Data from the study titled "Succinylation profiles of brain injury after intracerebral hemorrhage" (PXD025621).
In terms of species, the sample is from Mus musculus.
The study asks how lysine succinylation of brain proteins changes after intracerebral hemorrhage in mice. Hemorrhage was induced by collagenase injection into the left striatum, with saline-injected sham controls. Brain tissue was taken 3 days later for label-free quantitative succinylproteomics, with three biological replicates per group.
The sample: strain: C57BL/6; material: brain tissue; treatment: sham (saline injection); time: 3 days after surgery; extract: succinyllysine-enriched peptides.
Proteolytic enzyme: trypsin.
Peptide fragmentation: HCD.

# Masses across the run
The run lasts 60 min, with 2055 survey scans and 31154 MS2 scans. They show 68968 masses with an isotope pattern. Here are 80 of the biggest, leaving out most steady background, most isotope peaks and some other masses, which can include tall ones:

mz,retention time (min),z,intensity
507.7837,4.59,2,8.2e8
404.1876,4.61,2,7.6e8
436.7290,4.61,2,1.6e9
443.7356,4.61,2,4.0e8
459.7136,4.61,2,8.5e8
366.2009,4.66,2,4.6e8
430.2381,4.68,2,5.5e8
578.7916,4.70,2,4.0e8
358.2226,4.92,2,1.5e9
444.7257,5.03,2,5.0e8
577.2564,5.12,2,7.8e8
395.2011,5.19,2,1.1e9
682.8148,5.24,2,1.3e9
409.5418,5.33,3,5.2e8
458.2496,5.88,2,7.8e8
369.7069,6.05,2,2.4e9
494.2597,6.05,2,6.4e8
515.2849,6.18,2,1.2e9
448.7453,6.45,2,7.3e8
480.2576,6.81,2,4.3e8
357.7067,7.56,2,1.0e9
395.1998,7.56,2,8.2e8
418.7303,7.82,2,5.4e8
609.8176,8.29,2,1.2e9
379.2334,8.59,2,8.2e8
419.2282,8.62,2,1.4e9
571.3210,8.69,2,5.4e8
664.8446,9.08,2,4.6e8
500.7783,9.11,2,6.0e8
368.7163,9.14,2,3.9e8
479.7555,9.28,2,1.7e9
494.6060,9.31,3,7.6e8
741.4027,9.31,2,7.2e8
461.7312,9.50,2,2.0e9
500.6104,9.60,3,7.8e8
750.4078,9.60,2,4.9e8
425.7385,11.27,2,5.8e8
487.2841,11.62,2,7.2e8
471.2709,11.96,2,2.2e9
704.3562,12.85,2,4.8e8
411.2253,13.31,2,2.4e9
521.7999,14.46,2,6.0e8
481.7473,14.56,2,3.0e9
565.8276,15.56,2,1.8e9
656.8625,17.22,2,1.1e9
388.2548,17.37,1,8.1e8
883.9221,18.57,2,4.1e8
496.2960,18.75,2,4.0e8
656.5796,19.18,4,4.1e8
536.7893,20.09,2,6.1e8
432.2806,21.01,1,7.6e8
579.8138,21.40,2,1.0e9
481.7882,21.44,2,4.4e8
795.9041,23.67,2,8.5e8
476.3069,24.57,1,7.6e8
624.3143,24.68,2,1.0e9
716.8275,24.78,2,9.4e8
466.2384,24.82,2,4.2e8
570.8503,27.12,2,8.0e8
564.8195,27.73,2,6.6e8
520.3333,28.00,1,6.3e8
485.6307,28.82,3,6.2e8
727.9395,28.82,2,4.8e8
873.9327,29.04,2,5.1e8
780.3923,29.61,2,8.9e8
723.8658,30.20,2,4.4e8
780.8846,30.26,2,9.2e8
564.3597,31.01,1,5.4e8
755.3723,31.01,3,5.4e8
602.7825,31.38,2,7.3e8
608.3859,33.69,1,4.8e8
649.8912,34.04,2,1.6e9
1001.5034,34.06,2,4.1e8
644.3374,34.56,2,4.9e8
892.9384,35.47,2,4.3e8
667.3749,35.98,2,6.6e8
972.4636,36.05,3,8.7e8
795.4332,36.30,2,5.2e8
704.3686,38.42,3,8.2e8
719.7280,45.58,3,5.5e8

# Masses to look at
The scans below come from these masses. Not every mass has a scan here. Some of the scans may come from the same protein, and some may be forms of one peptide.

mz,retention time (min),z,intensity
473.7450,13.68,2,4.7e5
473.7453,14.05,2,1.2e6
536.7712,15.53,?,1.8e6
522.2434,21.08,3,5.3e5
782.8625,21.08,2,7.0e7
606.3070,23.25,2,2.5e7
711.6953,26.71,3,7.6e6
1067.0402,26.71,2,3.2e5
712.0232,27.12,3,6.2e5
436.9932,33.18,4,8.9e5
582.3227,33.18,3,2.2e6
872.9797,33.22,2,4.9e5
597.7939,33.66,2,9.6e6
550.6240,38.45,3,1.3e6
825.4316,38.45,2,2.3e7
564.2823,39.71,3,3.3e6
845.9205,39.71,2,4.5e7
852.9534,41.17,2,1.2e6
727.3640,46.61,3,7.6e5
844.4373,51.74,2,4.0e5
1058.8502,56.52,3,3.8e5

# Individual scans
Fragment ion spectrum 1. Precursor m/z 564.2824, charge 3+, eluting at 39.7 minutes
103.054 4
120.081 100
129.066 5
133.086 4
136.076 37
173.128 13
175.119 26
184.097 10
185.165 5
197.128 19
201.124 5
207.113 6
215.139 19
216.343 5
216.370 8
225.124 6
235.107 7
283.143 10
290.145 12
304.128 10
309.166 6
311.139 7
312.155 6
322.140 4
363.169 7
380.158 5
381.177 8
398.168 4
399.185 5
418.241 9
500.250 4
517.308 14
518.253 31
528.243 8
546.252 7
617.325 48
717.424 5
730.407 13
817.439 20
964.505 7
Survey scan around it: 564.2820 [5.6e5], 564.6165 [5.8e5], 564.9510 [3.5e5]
Candidate sequences:
#1 ELSSFYFSIVK[Succinyl]DR: 0.99
From: Isoleucine--tRNA ligase, mitochondrial (Iars2, Q8BIJ6)
Explained peaks:
103.054 4 ?
120.081 100 imm. F
129.066 5 ?
133.086 4 ?
136.076 37 imm. Y
173.128 13 int(LS-CO)
175.119 26 y1
184.097 10 ?
185.165 5 ?
197.128 19 ?
201.124 5 int(LS)
207.113 6 int(SF-CO)
215.139 19 a2
216.343 5 ?
216.370 8 ?
225.124 6 b2-H2O
235.107 7 int(SF)
283.143 10 int(FY-CO)
290.145 12 y2
304.128 10 int(SSF-H2O)
309.166 6 y4^2
311.139 7 int(FY)
312.155 6 b3-H2O
322.140 4 int(SSF)
363.169 7 ?
380.158 5 int(SFY-H2O)
381.177 8 ?
398.168 4 int(SFY)
399.185 5 b4-H2O
418.241 9 ?
500.250 4 y3-H2O
517.308 14 ?
518.253 31 y3
528.243 8 ?
546.252 7 b5-H2O
617.325 48 y4
717.424 5 ?
730.407 13 y5
817.439 20 y6
964.505 7 y7

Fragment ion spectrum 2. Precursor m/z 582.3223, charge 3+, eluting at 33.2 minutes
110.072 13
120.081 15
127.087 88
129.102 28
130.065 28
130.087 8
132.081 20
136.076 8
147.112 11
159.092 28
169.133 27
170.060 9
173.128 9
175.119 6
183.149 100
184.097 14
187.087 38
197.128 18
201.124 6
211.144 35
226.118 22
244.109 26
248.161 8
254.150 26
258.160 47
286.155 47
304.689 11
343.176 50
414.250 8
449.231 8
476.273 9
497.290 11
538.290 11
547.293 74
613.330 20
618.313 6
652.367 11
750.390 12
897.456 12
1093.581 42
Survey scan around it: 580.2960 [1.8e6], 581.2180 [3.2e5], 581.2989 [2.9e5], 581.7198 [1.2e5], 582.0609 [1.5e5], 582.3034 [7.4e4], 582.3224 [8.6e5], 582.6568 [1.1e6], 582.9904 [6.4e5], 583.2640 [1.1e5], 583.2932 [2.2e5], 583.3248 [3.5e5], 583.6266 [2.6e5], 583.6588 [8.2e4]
Candidate sequences:
#1 VWGVPIPVFHHK[Succinyl]TK: 0.99
From: Isoleucine--tRNA ligase, mitochondrial (Iars2, Q8BIJ6)
Explained peaks:
110.072 13 imm. H
120.081 15 imm. F
127.087 88 ?
129.102 28 y1-H2O
130.065 28 ?
130.087 8 y1-NH3
132.081 20 ?
136.076 8 ?
147.112 11 y1
159.092 28 imm. W
169.133 27 int(VP-CO)
170.060 9 ?
173.128 9 ?
175.119 6 ?
183.149 100 int(PI-CO)
184.097 14 ?
187.087 38 ?
197.128 18 int(VP)
201.124 6 ?
211.144 35 int(PI)
226.118 22 ?
244.109 26 int(WG)
248.161 8 y2
254.150 26 int(GVP)
258.160 47 a2
286.155 47 b2
304.689 11 ?
343.176 50 b3
414.250 8 ?
449.231 8 y6^2
476.273 9 y3
497.290 11 ?
538.290 11 y8-H2O^2
547.293 74 y8^2
613.330 20 y4
618.313 6 int(PVFHH)
652.367 11 y10^2
750.390 12 y5
897.456 12 y6
1093.581 42 y8

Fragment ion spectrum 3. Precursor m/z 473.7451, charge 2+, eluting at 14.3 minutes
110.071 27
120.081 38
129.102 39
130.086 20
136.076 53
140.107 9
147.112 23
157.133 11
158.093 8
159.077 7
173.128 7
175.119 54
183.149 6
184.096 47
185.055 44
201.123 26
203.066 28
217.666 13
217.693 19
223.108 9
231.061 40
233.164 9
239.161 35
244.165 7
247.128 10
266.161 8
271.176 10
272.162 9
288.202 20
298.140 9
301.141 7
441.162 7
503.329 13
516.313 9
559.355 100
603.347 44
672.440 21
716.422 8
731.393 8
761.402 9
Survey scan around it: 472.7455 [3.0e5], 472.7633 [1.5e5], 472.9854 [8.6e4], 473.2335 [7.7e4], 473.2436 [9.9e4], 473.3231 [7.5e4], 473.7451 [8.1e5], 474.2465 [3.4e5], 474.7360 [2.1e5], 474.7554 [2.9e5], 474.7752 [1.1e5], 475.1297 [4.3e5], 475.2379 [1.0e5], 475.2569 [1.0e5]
Candidate sequences:
#1 DDISK[Succinyl]LR: 0.99
From: Isoleucine--tRNA ligase, mitochondrial (Iars2, Q8BIJ6)
Explained peaks:
110.071 27 ?
120.081 38 ?
129.102 39 ?
130.086 20 ?
136.076 53 ?
140.107 9 ?
147.112 23 ?
157.133 11 ?
158.093 8 y1-NH3
159.077 7 ?
173.128 7 ?
175.119 54 y1
183.149 6 ?
184.096 47 ?
185.055 44 ?
201.123 26 ?
203.066 28 a2
217.666 13 ?
217.693 19 ?
223.108 9 ?
231.061 40 b2
233.164 9 ?
239.161 35 ?
244.165 7 ?
247.128 10 ?
266.161 8 ?
271.176 10 y2-NH3
272.162 9 ?
288.202 20 y2
298.140 9 ?
301.141 7 ?
441.162 7 ?
503.329 13 ?
516.313 9 y3
559.355 100 ?
603.347 44 y4
672.440 21 ?
716.422 8 ?
731.393 8 ?
761.402 9 ?

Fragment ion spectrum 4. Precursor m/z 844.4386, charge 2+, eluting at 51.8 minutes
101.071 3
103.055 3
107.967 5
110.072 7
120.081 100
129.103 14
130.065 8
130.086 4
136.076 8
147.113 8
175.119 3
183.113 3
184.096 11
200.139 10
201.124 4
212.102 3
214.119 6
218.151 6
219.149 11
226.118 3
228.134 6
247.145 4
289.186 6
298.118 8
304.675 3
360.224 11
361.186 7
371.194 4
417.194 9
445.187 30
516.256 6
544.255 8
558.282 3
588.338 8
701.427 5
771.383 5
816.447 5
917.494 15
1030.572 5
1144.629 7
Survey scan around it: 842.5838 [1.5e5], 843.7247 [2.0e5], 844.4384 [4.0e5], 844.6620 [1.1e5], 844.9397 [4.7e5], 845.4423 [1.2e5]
Candidate sequences:
#1 [Gln->pyro-Glu]-QWFVNITDIK[Succinyl]AAAK: 0.99
From: Isoleucine--tRNA ligase, mitochondrial (Iars2, Q8BIJ6)
Explained peaks:
101.071 3 imm. Q
103.055 3 ?
107.967 5 ?
110.072 7 ?
120.081 100 imm. F
129.103 14 y1-H2O
130.065 8 ?
130.086 4 y1-NH3
136.076 8 ?
147.113 8 y1
175.119 3 ?
183.113 3 ?
184.096 11 ?
200.139 10 y2-H2O
201.124 4 y2-NH3
212.102 3 ?
214.119 6 int(VN)
218.151 6 y2
219.149 11 int(FV-CO)
226.118 3 ?
228.134 6 int(NI)
247.145 4 int(FV)
289.186 6 y3
298.118 8 b2
304.675 3 ?
360.224 11 y4
361.186 7 int(FVN)
371.194 4 int(K[Succinyl]AA)
417.194 9 a3
445.187 30 b3
516.256 6 ?
544.255 8 b4
558.282 3 ?
588.338 8 y5
701.427 5 y6
771.383 5 b6
816.447 5 y7
917.494 15 y8
1030.572 5 y9
1144.629 7 y10

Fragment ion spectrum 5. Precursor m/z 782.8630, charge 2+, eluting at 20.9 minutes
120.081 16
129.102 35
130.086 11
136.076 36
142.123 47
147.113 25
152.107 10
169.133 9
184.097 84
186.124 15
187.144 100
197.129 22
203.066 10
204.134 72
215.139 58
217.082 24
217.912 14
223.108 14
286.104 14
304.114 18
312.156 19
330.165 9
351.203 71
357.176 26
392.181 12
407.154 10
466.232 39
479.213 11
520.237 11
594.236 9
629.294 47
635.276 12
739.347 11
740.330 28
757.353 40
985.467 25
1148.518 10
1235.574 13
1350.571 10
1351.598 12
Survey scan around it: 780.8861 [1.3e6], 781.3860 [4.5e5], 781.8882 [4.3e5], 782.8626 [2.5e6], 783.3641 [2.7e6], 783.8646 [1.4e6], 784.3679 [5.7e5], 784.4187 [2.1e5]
Candidate sequences:
#1 ITDSYK[Succinyl]QYDFGK: 0.99
From: Isoleucine--tRNA ligase, mitochondrial (Iars2, Q8BIJ6)
Explained peaks:
120.081 16 imm. F
129.102 35 y1-H2O
130.086 11 y1-NH3
136.076 36 imm. Y
142.123 47 ?
147.113 25 y1
152.107 10 ?
169.133 9 ?
184.097 84 ?
186.124 15 y2-H2O
187.144 100 a2
197.129 22 b2-H2O
203.066 10 int(DS)
204.134 72 y2
215.139 58 b2
217.082 24 int(TD)
217.912 14 ?
223.108 14 ?
286.104 14 int(TDS-H2O)
304.114 18 int(TDS)
312.156 19 b3-H2O
330.165 9 b3
351.203 71 y3
357.176 26 int(K[Succinyl]Q)
392.181 12 int(YK[Succinyl])
407.154 10 int(QYD)
466.232 39 y4
479.213 11 int(SYK[Succinyl])
520.237 11 int(YK[Succinyl]Q)
594.236 9 int(DSYK[Succinyl])
629.294 47 y5
635.276 12 ?
739.347 11 y6-H2O
740.330 28 y6-NH3
757.353 40 y6
985.467 25 y7
1148.518 10 y8
1235.574 13 y9
1350.571 10 y10
1351.598 12 ?

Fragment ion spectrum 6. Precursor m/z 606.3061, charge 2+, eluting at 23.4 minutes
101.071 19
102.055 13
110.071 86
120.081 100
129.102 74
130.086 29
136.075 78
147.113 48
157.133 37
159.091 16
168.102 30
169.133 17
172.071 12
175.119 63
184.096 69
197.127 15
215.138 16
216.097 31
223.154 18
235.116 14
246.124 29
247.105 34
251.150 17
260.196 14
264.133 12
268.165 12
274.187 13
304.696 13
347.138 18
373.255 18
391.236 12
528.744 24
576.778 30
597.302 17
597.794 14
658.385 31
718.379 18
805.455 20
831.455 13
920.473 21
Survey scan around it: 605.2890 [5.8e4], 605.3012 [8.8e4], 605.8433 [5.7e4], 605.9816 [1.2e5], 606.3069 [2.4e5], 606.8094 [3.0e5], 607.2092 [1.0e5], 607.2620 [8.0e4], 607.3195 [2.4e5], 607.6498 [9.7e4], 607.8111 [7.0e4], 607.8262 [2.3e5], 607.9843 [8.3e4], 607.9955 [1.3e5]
Candidate sequences:
#1 QYDFGK[Succinyl]VVR: 0.99
From: Isoleucine--tRNA ligase, mitochondrial (Iars2, Q8BIJ6)
Explained peaks:
101.071 19 a1
102.055 13 ?
110.071 86 ?
120.081 100 imm. F
129.102 74 ?
130.086 29 ?
136.075 78 imm. Y
147.113 48 ?
157.133 37 ?
159.091 16 ?
168.102 30 ?
169.133 17 ?
172.071 12 ?
175.119 63 y1
184.096 69 ?
197.127 15 ?
215.138 16 ?
216.097 31 ?
223.154 18 ?
235.116 14 ?
246.124 29 ?
247.105 34 ?
251.150 17 ?
260.196 14 ?
264.133 12 a2
268.165 12 ?
274.187 13 y2
304.696 13 ?
347.138 18 ?
373.255 18 y3
391.236 12 ?
528.744 24 ?
576.778 30 ?
597.302 17 p-H2O^2
597.794 14 p-NH3^2
658.385 31 y5
718.379 18 ?
805.455 20 y6
831.455 13 ?
920.473 21 y7

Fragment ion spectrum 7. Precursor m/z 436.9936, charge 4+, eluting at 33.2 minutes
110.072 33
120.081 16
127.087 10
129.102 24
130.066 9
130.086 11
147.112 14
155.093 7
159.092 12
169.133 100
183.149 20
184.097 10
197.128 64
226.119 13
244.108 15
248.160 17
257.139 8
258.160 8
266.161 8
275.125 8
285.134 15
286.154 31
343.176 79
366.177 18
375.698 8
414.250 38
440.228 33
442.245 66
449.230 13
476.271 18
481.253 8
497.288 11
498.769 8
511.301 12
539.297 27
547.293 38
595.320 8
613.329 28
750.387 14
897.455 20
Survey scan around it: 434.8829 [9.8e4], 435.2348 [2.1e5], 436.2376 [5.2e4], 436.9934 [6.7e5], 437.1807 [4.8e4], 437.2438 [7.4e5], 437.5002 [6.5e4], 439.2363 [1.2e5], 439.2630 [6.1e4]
The same neutral mass as scan 2, at another charge and at about the same time. Shared peaks include that scan's y1, y2, y3, y4, y5, y6, y6^2 and y8^2.
Candidate sequences:
#1 VWGVPIPVFHHK[Succinyl]TK: 0.99
From: Isoleucine--tRNA ligase, mitochondrial (Iars2, Q8BIJ6)
Explained peaks:
110.072 33 imm. H
120.081 16 imm. F
127.087 10 ?
129.102 24 y1-H2O
130.066 9 ?
130.086 11 y1-NH3
147.112 14 y1
155.093 7 ?
159.092 12 imm. W
169.133 100 int(VP-CO)
183.149 20 ?
184.097 10 ?
197.128 64 int(VP)
226.119 13 ?
244.108 15 int(WG)
248.160 17 y2
257.139 8 int(FH-CO)
258.160 8 a2
266.161 8 ?
275.125 8 int(HH)
285.134 15 int(FH)
286.154 31 b2
343.176 79 b3
366.177 18 int(HK[Succinyl])
375.698 8 y5^2
414.250 38 a4
440.228 33 y6-H2O^2
442.245 66 b4
449.230 13 y6^2
476.271 18 y3
481.253 8 int(PVFH)
497.288 11 ?
498.769 8 y7^2
511.301 12 a5
539.297 27 b5
547.293 38 y8^2
595.320 8 y4-H2O
613.329 28 y4
750.387 14 y5
897.455 20 y6

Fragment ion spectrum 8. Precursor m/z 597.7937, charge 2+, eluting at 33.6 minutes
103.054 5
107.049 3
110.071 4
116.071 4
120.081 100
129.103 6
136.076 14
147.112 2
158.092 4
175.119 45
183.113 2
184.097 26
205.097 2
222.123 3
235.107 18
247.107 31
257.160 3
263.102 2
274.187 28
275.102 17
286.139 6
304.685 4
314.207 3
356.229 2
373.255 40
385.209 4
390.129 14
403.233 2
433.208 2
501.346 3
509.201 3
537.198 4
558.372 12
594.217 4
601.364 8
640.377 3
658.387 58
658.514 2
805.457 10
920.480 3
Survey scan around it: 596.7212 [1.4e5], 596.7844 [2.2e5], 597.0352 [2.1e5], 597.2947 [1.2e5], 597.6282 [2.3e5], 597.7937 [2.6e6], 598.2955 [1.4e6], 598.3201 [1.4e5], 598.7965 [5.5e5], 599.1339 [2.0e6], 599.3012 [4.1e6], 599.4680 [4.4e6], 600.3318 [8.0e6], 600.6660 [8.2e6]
Compared with scan 6, the neutral mass is about 17.02 Da lighter. Recurring here: scan 6's y1, y2, y3, y5, y6 and y7.
Candidate sequences:
#1 [Gln->pyro-Glu]-QYDFGK[Succinyl]VVR: 0.99
From: Isoleucine--tRNA ligase, mitochondrial (Iars2, Q8BIJ6)
Explained peaks:
103.054 5 ?
107.049 3 ?
110.071 4 ?
116.071 4 ?
120.081 100 imm. F
129.103 6 ?
136.076 14 imm. Y
147.112 2 ?
158.092 4 y1-NH3
175.119 45 y1
183.113 2 ?
184.097 26 ?
205.097 2 int(FG)
222.123 3 ?
235.107 18 int(DF-CO)
247.107 31 a2
257.160 3 y2-NH3
263.102 2 int(DF)
274.187 28 y2
275.102 17 b2
286.139 6 int(GK[Succinyl])
304.685 4 ?
314.207 3 ?
356.229 2 y3-NH3
373.255 40 y3
385.209 4 int(GK[Succinyl]V)
390.129 14 b3
403.233 2 y6^2
433.208 2 int(FGK[Succinyl])
501.346 3 ?
509.201 3 a4
537.198 4 b4
558.372 12 ?
594.217 4 b5
601.364 8 y4
640.377 3 ?
658.387 58 y5
658.514 2 ?
805.457 10 y6
920.480 3 y7

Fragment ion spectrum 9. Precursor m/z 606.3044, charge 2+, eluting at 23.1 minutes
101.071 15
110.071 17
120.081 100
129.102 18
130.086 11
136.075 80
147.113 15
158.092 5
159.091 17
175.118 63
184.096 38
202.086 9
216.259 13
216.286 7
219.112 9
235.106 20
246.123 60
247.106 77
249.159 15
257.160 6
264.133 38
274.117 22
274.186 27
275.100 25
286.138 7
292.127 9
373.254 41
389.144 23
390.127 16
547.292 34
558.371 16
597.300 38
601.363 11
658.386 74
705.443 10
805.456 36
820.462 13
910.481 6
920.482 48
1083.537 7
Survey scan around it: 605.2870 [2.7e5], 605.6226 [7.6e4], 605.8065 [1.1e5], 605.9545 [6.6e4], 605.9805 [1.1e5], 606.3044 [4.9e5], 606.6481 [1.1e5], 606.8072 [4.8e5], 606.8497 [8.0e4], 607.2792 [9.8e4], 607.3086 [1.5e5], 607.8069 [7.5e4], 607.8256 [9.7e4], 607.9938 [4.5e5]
The same precursor as scan 6 and at about the same time. The peaks in common include that scan's y1, y2, y3, y5, y6 and y7.
Candidate sequences:
#1 QYDFGK[Succinyl]VVR: 0.99
From: Isoleucine--tRNA ligase, mitochondrial (Iars2, Q8BIJ6)
Explained peaks:
101.071 15 a1
110.071 17 ?
120.081 100 imm. F
129.102 18 ?
130.086 11 ?
136.075 80 imm. Y
147.113 15 ?
158.092 5 y1-NH3
159.091 17 ?
175.118 63 y1
184.096 38 ?
202.086 9 ?
216.259 13 ?
216.286 7 ?
219.112 9 ?
235.106 20 ?
246.123 60 ?
247.106 77 ?
249.159 15 ?
257.160 6 y2-NH3
264.133 38 a2
274.117 22 b2-H2O
274.186 27 y2
275.100 25 b2-NH3
286.138 7 int(GK[Succinyl])
292.127 9 b2
373.254 41 y3
389.144 23 b3-H2O
390.127 16 b3-NH3
547.292 34 ?
558.371 16 ?
597.300 38 p-H2O^2
601.363 11 y4
658.386 74 y5
705.443 10 ?
805.456 36 y6
820.462 13 ?
910.481 6 ?
920.482 48 y7
1083.537 7 y8

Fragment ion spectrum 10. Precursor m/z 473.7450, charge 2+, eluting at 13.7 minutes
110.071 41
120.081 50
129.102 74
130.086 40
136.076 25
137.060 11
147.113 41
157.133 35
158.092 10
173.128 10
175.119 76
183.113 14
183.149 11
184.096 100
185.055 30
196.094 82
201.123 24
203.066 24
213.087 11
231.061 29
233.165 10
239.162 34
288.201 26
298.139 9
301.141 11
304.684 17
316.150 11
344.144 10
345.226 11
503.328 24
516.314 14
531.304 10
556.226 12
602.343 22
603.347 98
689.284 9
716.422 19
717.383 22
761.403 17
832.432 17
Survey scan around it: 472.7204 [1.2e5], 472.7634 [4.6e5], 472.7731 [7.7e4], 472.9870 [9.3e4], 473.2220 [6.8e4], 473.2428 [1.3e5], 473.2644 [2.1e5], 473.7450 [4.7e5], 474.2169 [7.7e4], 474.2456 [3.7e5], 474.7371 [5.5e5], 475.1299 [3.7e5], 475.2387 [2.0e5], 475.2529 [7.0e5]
Same precursor as scan 3. Shared peaks include scan 3's b2, y1, y2, y3 and y4.
Candidate sequences:
#1 DDISK[Succinyl]LR: 0.99
From: Isoleucine--tRNA ligase, mitochondrial (Iars2, Q8BIJ6)
Explained peaks:
110.071 41 ?
120.081 50 ?
129.102 74 ?
130.086 40 ?
136.076 25 ?
137.060 11 ?
147.113 41 ?
157.133 35 ?
158.092 10 y1-NH3
173.128 10 ?
175.119 76 y1
183.113 14 ?
183.149 11 ?
184.096 100 ?
185.055 30 ?
196.094 82 ?
201.123 24 ?
203.066 24 a2
213.087 11 ?
231.061 29 b2
233.165 10 ?
239.162 34 ?
288.201 26 y2
298.139 9 ?
301.141 11 ?
304.684 17 ?
316.150 11 a3
344.144 10 b3
345.226 11 ?
503.328 24 ?
516.314 14 y3
531.304 10 ?
556.226 12 ?
602.343 22 ?
603.347 98 y4
689.284 9 ?
716.422 19 y5
717.383 22 ?
761.403 17 ?
832.432 17 ?

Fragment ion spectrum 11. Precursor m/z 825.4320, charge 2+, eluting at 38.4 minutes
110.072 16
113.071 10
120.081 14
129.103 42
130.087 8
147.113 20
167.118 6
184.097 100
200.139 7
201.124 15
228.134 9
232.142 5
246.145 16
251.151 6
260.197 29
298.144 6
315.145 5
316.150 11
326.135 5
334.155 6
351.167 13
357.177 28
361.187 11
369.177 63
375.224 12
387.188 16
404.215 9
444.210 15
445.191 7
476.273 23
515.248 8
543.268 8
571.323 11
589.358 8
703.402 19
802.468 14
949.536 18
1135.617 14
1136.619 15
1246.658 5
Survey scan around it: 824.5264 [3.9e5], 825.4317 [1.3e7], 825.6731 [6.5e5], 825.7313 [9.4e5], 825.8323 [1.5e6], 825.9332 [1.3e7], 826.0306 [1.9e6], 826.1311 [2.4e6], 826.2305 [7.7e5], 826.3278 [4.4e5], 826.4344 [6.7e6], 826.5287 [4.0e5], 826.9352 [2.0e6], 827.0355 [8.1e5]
Candidate sequences:
#1 ASK[Succinyl]QWFVNITDIK: 0.99
From: Isoleucine--tRNA ligase, mitochondrial (Iars2, Q8BIJ6)
Explained peaks:
110.072 16 ?
113.071 10 ?
120.081 14 imm. F
129.103 42 y1-H2O
130.087 8 y1-NH3
147.113 20 y1
167.118 6 ?
184.097 100 ?
200.139 7 int(NI-CO)
201.124 15 ?
228.134 9 int(NI)
232.142 5 ?
246.145 16 ?
251.151 6 ?
260.197 29 y2
298.144 6 ?
315.145 5 int(QW)
316.150 11 int(SK[Succinyl])
326.135 5 ?
334.155 6 int(WF)
351.167 13 ?
357.177 28 int(K[Succinyl]Q)
361.187 11 int(FVN)
369.177 63 b3-H2O
375.224 12 y3
387.188 16 b3
404.215 9 ?
444.210 15 int(SK[Succinyl]Q)
445.191 7 ?
476.273 23 y4
515.248 8 b4
543.268 8 ?
571.323 11 ?
589.358 8 y5
703.402 19 y6
802.468 14 y7
949.536 18 y8
1135.617 14 y9
1136.619 15 y9+i
1246.658 5 y10-NH3

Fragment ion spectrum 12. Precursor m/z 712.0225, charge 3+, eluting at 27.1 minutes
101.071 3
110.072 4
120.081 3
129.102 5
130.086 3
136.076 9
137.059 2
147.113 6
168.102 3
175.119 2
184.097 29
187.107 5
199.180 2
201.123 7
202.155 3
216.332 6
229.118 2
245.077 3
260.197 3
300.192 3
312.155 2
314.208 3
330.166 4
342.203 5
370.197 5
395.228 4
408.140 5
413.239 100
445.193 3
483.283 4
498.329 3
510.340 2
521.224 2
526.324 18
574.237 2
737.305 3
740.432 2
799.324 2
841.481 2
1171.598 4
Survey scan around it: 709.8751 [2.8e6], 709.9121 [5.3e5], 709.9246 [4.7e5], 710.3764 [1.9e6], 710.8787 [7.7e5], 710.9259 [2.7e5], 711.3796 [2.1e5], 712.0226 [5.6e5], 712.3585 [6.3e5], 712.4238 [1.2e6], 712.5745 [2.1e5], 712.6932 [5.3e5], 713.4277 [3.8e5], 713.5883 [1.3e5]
Candidate sequences:
#1 TK[Succinyl]DEYLIN[Deamidated]SQTTEHIIK: 0.35
#2 TK[Succinyl]DEYLINSQ[Deamidated]TTEHIIK: 0.05
#3 none of these: 0.60
From: Isoleucine--tRNA ligase, mitochondrial (Iars2, Q8BIJ6), if the peptide is right
Explained peaks for the first candidate:
101.071 3 imm. Q
110.072 4 imm. H
120.081 3 ?
129.102 5 y1-H2O
130.086 3 y1-NH3
136.076 9 imm. Y
137.059 2 ?
147.113 6 y1
168.102 3 ?
175.119 2 ?
184.097 29 ?
187.107 5 ?
199.180 2 ?
201.123 7 ?
202.155 3 ?
216.332 6 ?
229.118 2 ?
245.077 3 ?
260.197 3 y2
300.192 3 ?
312.155 2 b2-H2O
314.208 3 ?
330.166 4 b2
342.203 5 ?
370.197 5 ?
395.228 4 ?
408.140 5 ?
413.239 100 ?
445.193 3 b3
483.283 4 ?
498.329 3 ?
510.340 2 y4
521.224 2 ?
526.324 18 ?
574.237 2 b4
737.305 3 b5
740.432 2 y6
799.324 2 ?
841.481 2 y7
1171.598 4 y10

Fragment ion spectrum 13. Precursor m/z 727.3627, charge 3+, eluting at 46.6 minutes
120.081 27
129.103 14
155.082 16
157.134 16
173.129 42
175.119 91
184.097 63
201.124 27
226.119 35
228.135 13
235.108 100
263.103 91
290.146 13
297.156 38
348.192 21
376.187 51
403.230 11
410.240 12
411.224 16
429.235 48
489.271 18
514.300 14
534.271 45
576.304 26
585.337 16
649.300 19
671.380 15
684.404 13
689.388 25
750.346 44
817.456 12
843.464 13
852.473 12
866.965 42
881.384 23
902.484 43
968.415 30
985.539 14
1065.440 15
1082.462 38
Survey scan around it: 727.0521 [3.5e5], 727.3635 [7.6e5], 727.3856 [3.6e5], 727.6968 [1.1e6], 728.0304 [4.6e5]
Candidate sequences:
#1 TVK[Succinyl]FIPGAALNSMTDMLDR: 0.99
From: Isoleucine--tRNA ligase, mitochondrial (Iars2, Q8BIJ6)
Explained peaks:
120.081 27 imm. F
129.103 14 ?
155.082 16 int(PG)
157.134 16 ?
173.129 42 a2
175.119 91 y1
184.097 63 ?
201.124 27 b2
226.119 35 int(PGA)
228.135 13 int(LN)
235.108 100 ?
263.103 91 ?
290.146 13 y2
297.156 38 int(PGAA)
348.192 21 int(K[Succinyl]F-CO)
376.187 51 int(K[Succinyl]F)
403.230 11 y3
410.240 12 int(PGAAL)
411.224 16 b3-H2O
429.235 48 b3
489.271 18 int(K[Succinyl]FI)
514.300 14 ?
534.271 45 y4
576.304 26 b4
585.337 16 ?
649.300 19 y5
671.380 15 b5-H2O
684.404 13 ?
689.388 25 b5
750.346 44 y6
817.456 12 ?
843.464 13 b7
852.473 12 ?
866.965 42 ?
881.384 23 y7
902.484 43 ?
968.415 30 y8
985.539 14 b9
1065.440 15 y9-NH3
1082.462 38 y9

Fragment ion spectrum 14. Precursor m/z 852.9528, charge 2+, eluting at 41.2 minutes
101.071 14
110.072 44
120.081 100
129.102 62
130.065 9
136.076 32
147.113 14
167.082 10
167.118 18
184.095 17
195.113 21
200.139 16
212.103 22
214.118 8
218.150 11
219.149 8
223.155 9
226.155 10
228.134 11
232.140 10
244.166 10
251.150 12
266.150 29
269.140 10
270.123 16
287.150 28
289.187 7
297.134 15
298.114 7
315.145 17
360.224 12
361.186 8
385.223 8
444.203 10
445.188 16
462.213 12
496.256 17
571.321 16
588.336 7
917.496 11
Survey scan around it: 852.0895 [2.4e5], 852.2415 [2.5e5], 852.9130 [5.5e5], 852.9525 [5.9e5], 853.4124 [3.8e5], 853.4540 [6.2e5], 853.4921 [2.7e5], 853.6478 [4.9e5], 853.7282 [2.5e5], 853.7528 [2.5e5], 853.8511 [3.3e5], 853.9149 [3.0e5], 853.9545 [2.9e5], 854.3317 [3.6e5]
Compared with scan 4, the neutral mass is about 17.03 Da heavier. The peaks in common include that scan's y1, y2, y3, y4, y5 and y8. Shifted by that mass: scan 4's b2 to 315.145, b3 to 462.213.
Candidate sequences:
#1 QWFVNITDIK[Succinyl]AAAK: 0.99
From: Isoleucine--tRNA ligase, mitochondrial (Iars2, Q8BIJ6)
Explained peaks:
101.071 14 a1
110.072 44 ?
120.081 100 imm. F
129.102 62 y1-H2O
130.065 9 ?
136.076 32 ?
147.113 14 y1
167.082 10 ?
167.118 18 ?
184.095 17 ?
195.113 21 ?
200.139 16 y2-H2O
212.103 22 ?
214.118 8 int(AAA)
218.150 11 y2
219.149 8 ?
223.155 9 ?
226.155 10 ?
228.134 11 ?
232.140 10 ?
244.166 10 ?
251.150 12 ?
266.150 29 ?
269.140 10 ?
270.123 16 ?
287.150 28 a2
289.187 7 y3
297.134 15 b2-H2O
298.114 7 ?
315.145 17 b2
360.224 12 y4
361.186 8 int(FVN)
385.223 8 ?
444.203 10 b3-H2O
445.188 16 b3-NH3
462.213 12 b3
496.256 17 ?
571.321 16 ?
588.336 7 y5
917.496 11 y8

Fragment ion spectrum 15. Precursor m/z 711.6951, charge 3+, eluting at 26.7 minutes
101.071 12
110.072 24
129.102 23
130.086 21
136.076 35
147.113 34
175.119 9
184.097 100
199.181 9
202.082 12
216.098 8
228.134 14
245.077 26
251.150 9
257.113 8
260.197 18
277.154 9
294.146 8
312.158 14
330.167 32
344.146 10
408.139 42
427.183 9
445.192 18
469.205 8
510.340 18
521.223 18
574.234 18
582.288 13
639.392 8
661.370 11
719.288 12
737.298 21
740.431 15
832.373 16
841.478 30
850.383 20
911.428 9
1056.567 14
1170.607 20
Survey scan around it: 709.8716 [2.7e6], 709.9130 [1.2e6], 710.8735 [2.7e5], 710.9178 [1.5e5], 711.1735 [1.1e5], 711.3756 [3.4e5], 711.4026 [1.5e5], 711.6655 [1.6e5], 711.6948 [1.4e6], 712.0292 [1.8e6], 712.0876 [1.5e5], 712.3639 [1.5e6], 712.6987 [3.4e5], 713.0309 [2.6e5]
Candidate sequences:
#1 TK[Succinyl]DEYLINSQTTEHIIK: 0.99
From: Isoleucine--tRNA ligase, mitochondrial (Iars2, Q8BIJ6)
Explained peaks:
101.071 12 imm. Q
110.072 24 imm. H
129.102 23 y1-H2O
130.086 21 y1-NH3
136.076 35 imm. Y
147.113 34 y1
175.119 9 ?
184.097 100 ?
199.181 9 ?
202.082 12 int(NS)
216.098 8 int(SQ)
228.134 14 int(IN)
245.077 26 int(DE)
251.150 9 int(HI)
257.113 8 ?
260.197 18 y2
277.154 9 int(YL)
294.146 8 ?
312.158 14 b2-H2O
330.167 32 b2
344.146 10 int(K[Succinyl]D)
408.139 42 int(DEY)
427.183 9 b3-H2O
445.192 18 b3
469.205 8 int(TTEH)
510.340 18 y4
521.223 18 int(DEYL)
574.234 18 b4
582.288 13 ?
639.392 8 ?
661.370 11 ?
719.288 12 b5-H2O
737.298 21 b5
740.431 15 y6
832.373 16 b6-H2O
841.478 30 y7
850.383 20 b6
911.428 9 ?
1056.567 14 y9
1170.607 20 y10

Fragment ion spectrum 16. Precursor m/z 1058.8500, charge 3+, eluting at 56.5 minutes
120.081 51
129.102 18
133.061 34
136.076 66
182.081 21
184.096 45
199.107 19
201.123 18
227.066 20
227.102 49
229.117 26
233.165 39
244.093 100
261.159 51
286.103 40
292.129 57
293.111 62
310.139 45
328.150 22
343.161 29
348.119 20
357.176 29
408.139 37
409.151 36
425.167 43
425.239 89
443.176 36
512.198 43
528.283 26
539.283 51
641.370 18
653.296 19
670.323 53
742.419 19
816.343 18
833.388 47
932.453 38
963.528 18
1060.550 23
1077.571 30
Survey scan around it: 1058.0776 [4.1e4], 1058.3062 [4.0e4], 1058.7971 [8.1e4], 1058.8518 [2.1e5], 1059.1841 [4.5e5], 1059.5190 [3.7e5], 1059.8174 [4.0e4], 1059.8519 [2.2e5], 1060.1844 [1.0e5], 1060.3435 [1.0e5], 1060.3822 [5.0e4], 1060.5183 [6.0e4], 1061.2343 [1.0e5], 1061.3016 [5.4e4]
Candidate sequences:
#1 FLLGNLTGFNPETDSVPVK[Succinyl]NMYVIDQY: 0.40
#2 none of these: 0.60
From: Isoleucine--tRNA ligase, mitochondrial (Iars2, Q8BIJ6), if the peptide is right
Explained peaks:
120.081 51 imm. F
129.102 18 ?
133.061 34 ?
136.076 66 imm. Y
182.081 21 y1
184.096 45 ?
199.107 19 ?
201.123 18 ?
227.066 20 ?
227.102 49 ?
229.117 26 ?
233.165 39 a2
244.093 100 ?
261.159 51 b2
286.103 40 ?
292.129 57 y2-H2O
293.111 62 y2-NH3
310.139 45 y2
328.150 22 int(PET)
343.161 29 ?
348.119 20 ?
357.176 29 int(IDQ)
408.139 37 y3-NH3
409.151 36 int(NMY)
425.167 43 y3
425.239 89 int(PVK[Succinyl])
443.176 36 int(PETD)
512.198 43 ?
528.283 26 b5-NH3
539.283 51 int(PVK[Succinyl]N)
641.370 18 b6-NH3
653.296 19 ?
670.323 53 int(PVK[Succinyl]NM)
742.419 19 b7-NH3
816.343 18 ?
833.388 47 int(PVK[Succinyl]NMY)
932.453 38 ?
963.528 18 b9
1060.550 23 b10-NH3
1077.571 30 b10

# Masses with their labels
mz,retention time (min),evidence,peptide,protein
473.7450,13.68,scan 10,DDISK[Succinyl]LR,Iars2
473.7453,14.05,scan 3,DDISK[Succinyl]LR,Iars2
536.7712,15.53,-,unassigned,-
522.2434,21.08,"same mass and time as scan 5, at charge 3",ITDSYK[Succinyl]QYDFGK,Iars2
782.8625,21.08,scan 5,ITDSYK[Succinyl]QYDFGK,Iars2
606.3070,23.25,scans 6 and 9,QYDFGK[Succinyl]VVR,Iars2
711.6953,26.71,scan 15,TK[Succinyl]DEYLINSQTTEHIIK,Iars2
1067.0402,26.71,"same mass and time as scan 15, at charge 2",TK[Succinyl]DEYLINSQTTEHIIK,Iars2
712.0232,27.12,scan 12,TK[Succinyl]DEYLIN[Deamidated]SQTTEHIIK (only a guess),"Iars2, if the peptide is right"
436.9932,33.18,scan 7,VWGVPIPVFHHK[Succinyl]TK,Iars2
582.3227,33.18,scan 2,VWGVPIPVFHHK[Succinyl]TK,Iars2
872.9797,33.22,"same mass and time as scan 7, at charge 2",VWGVPIPVFHHK[Succinyl]TK,Iars2
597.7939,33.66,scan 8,[Gln->pyro-Glu]-QYDFGK[Succinyl]VVR,Iars2
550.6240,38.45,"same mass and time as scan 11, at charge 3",ASK[Succinyl]QWFVNITDIK,Iars2
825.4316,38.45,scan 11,ASK[Succinyl]QWFVNITDIK,Iars2
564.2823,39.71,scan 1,ELSSFYFSIVK[Succinyl]DR,Iars2
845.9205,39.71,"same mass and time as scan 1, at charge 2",ELSSFYFSIVK[Succinyl]DR,Iars2
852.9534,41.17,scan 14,QWFVNITDIK[Succinyl]AAAK,Iars2
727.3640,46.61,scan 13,TVK[Succinyl]FIPGAALNSMTDMLDR,Iars2
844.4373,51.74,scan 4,[Gln->pyro-Glu]-QWFVNITDIK[Succinyl]AAAK,Iars2
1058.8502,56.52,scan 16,FLLGNLTGFNPETDSVPVK[Succinyl]NMYVIDQY (only a guess),"Iars2, if the peptide is right"

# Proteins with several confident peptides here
- Scans 1, 2, 3, 4, 5, 6, 7, 8, 9, 10, 11, 13, 14 and 15: 9 peptides of Isoleucine--tRNA ligase, mitochondrial (Iars2, Q8BIJ6). These scans cover residues 477-493, 498-516, 527-555, 721-727, 770-784 and 793-805 of its 1012 residues. Scans 12 and 16 may belong here too.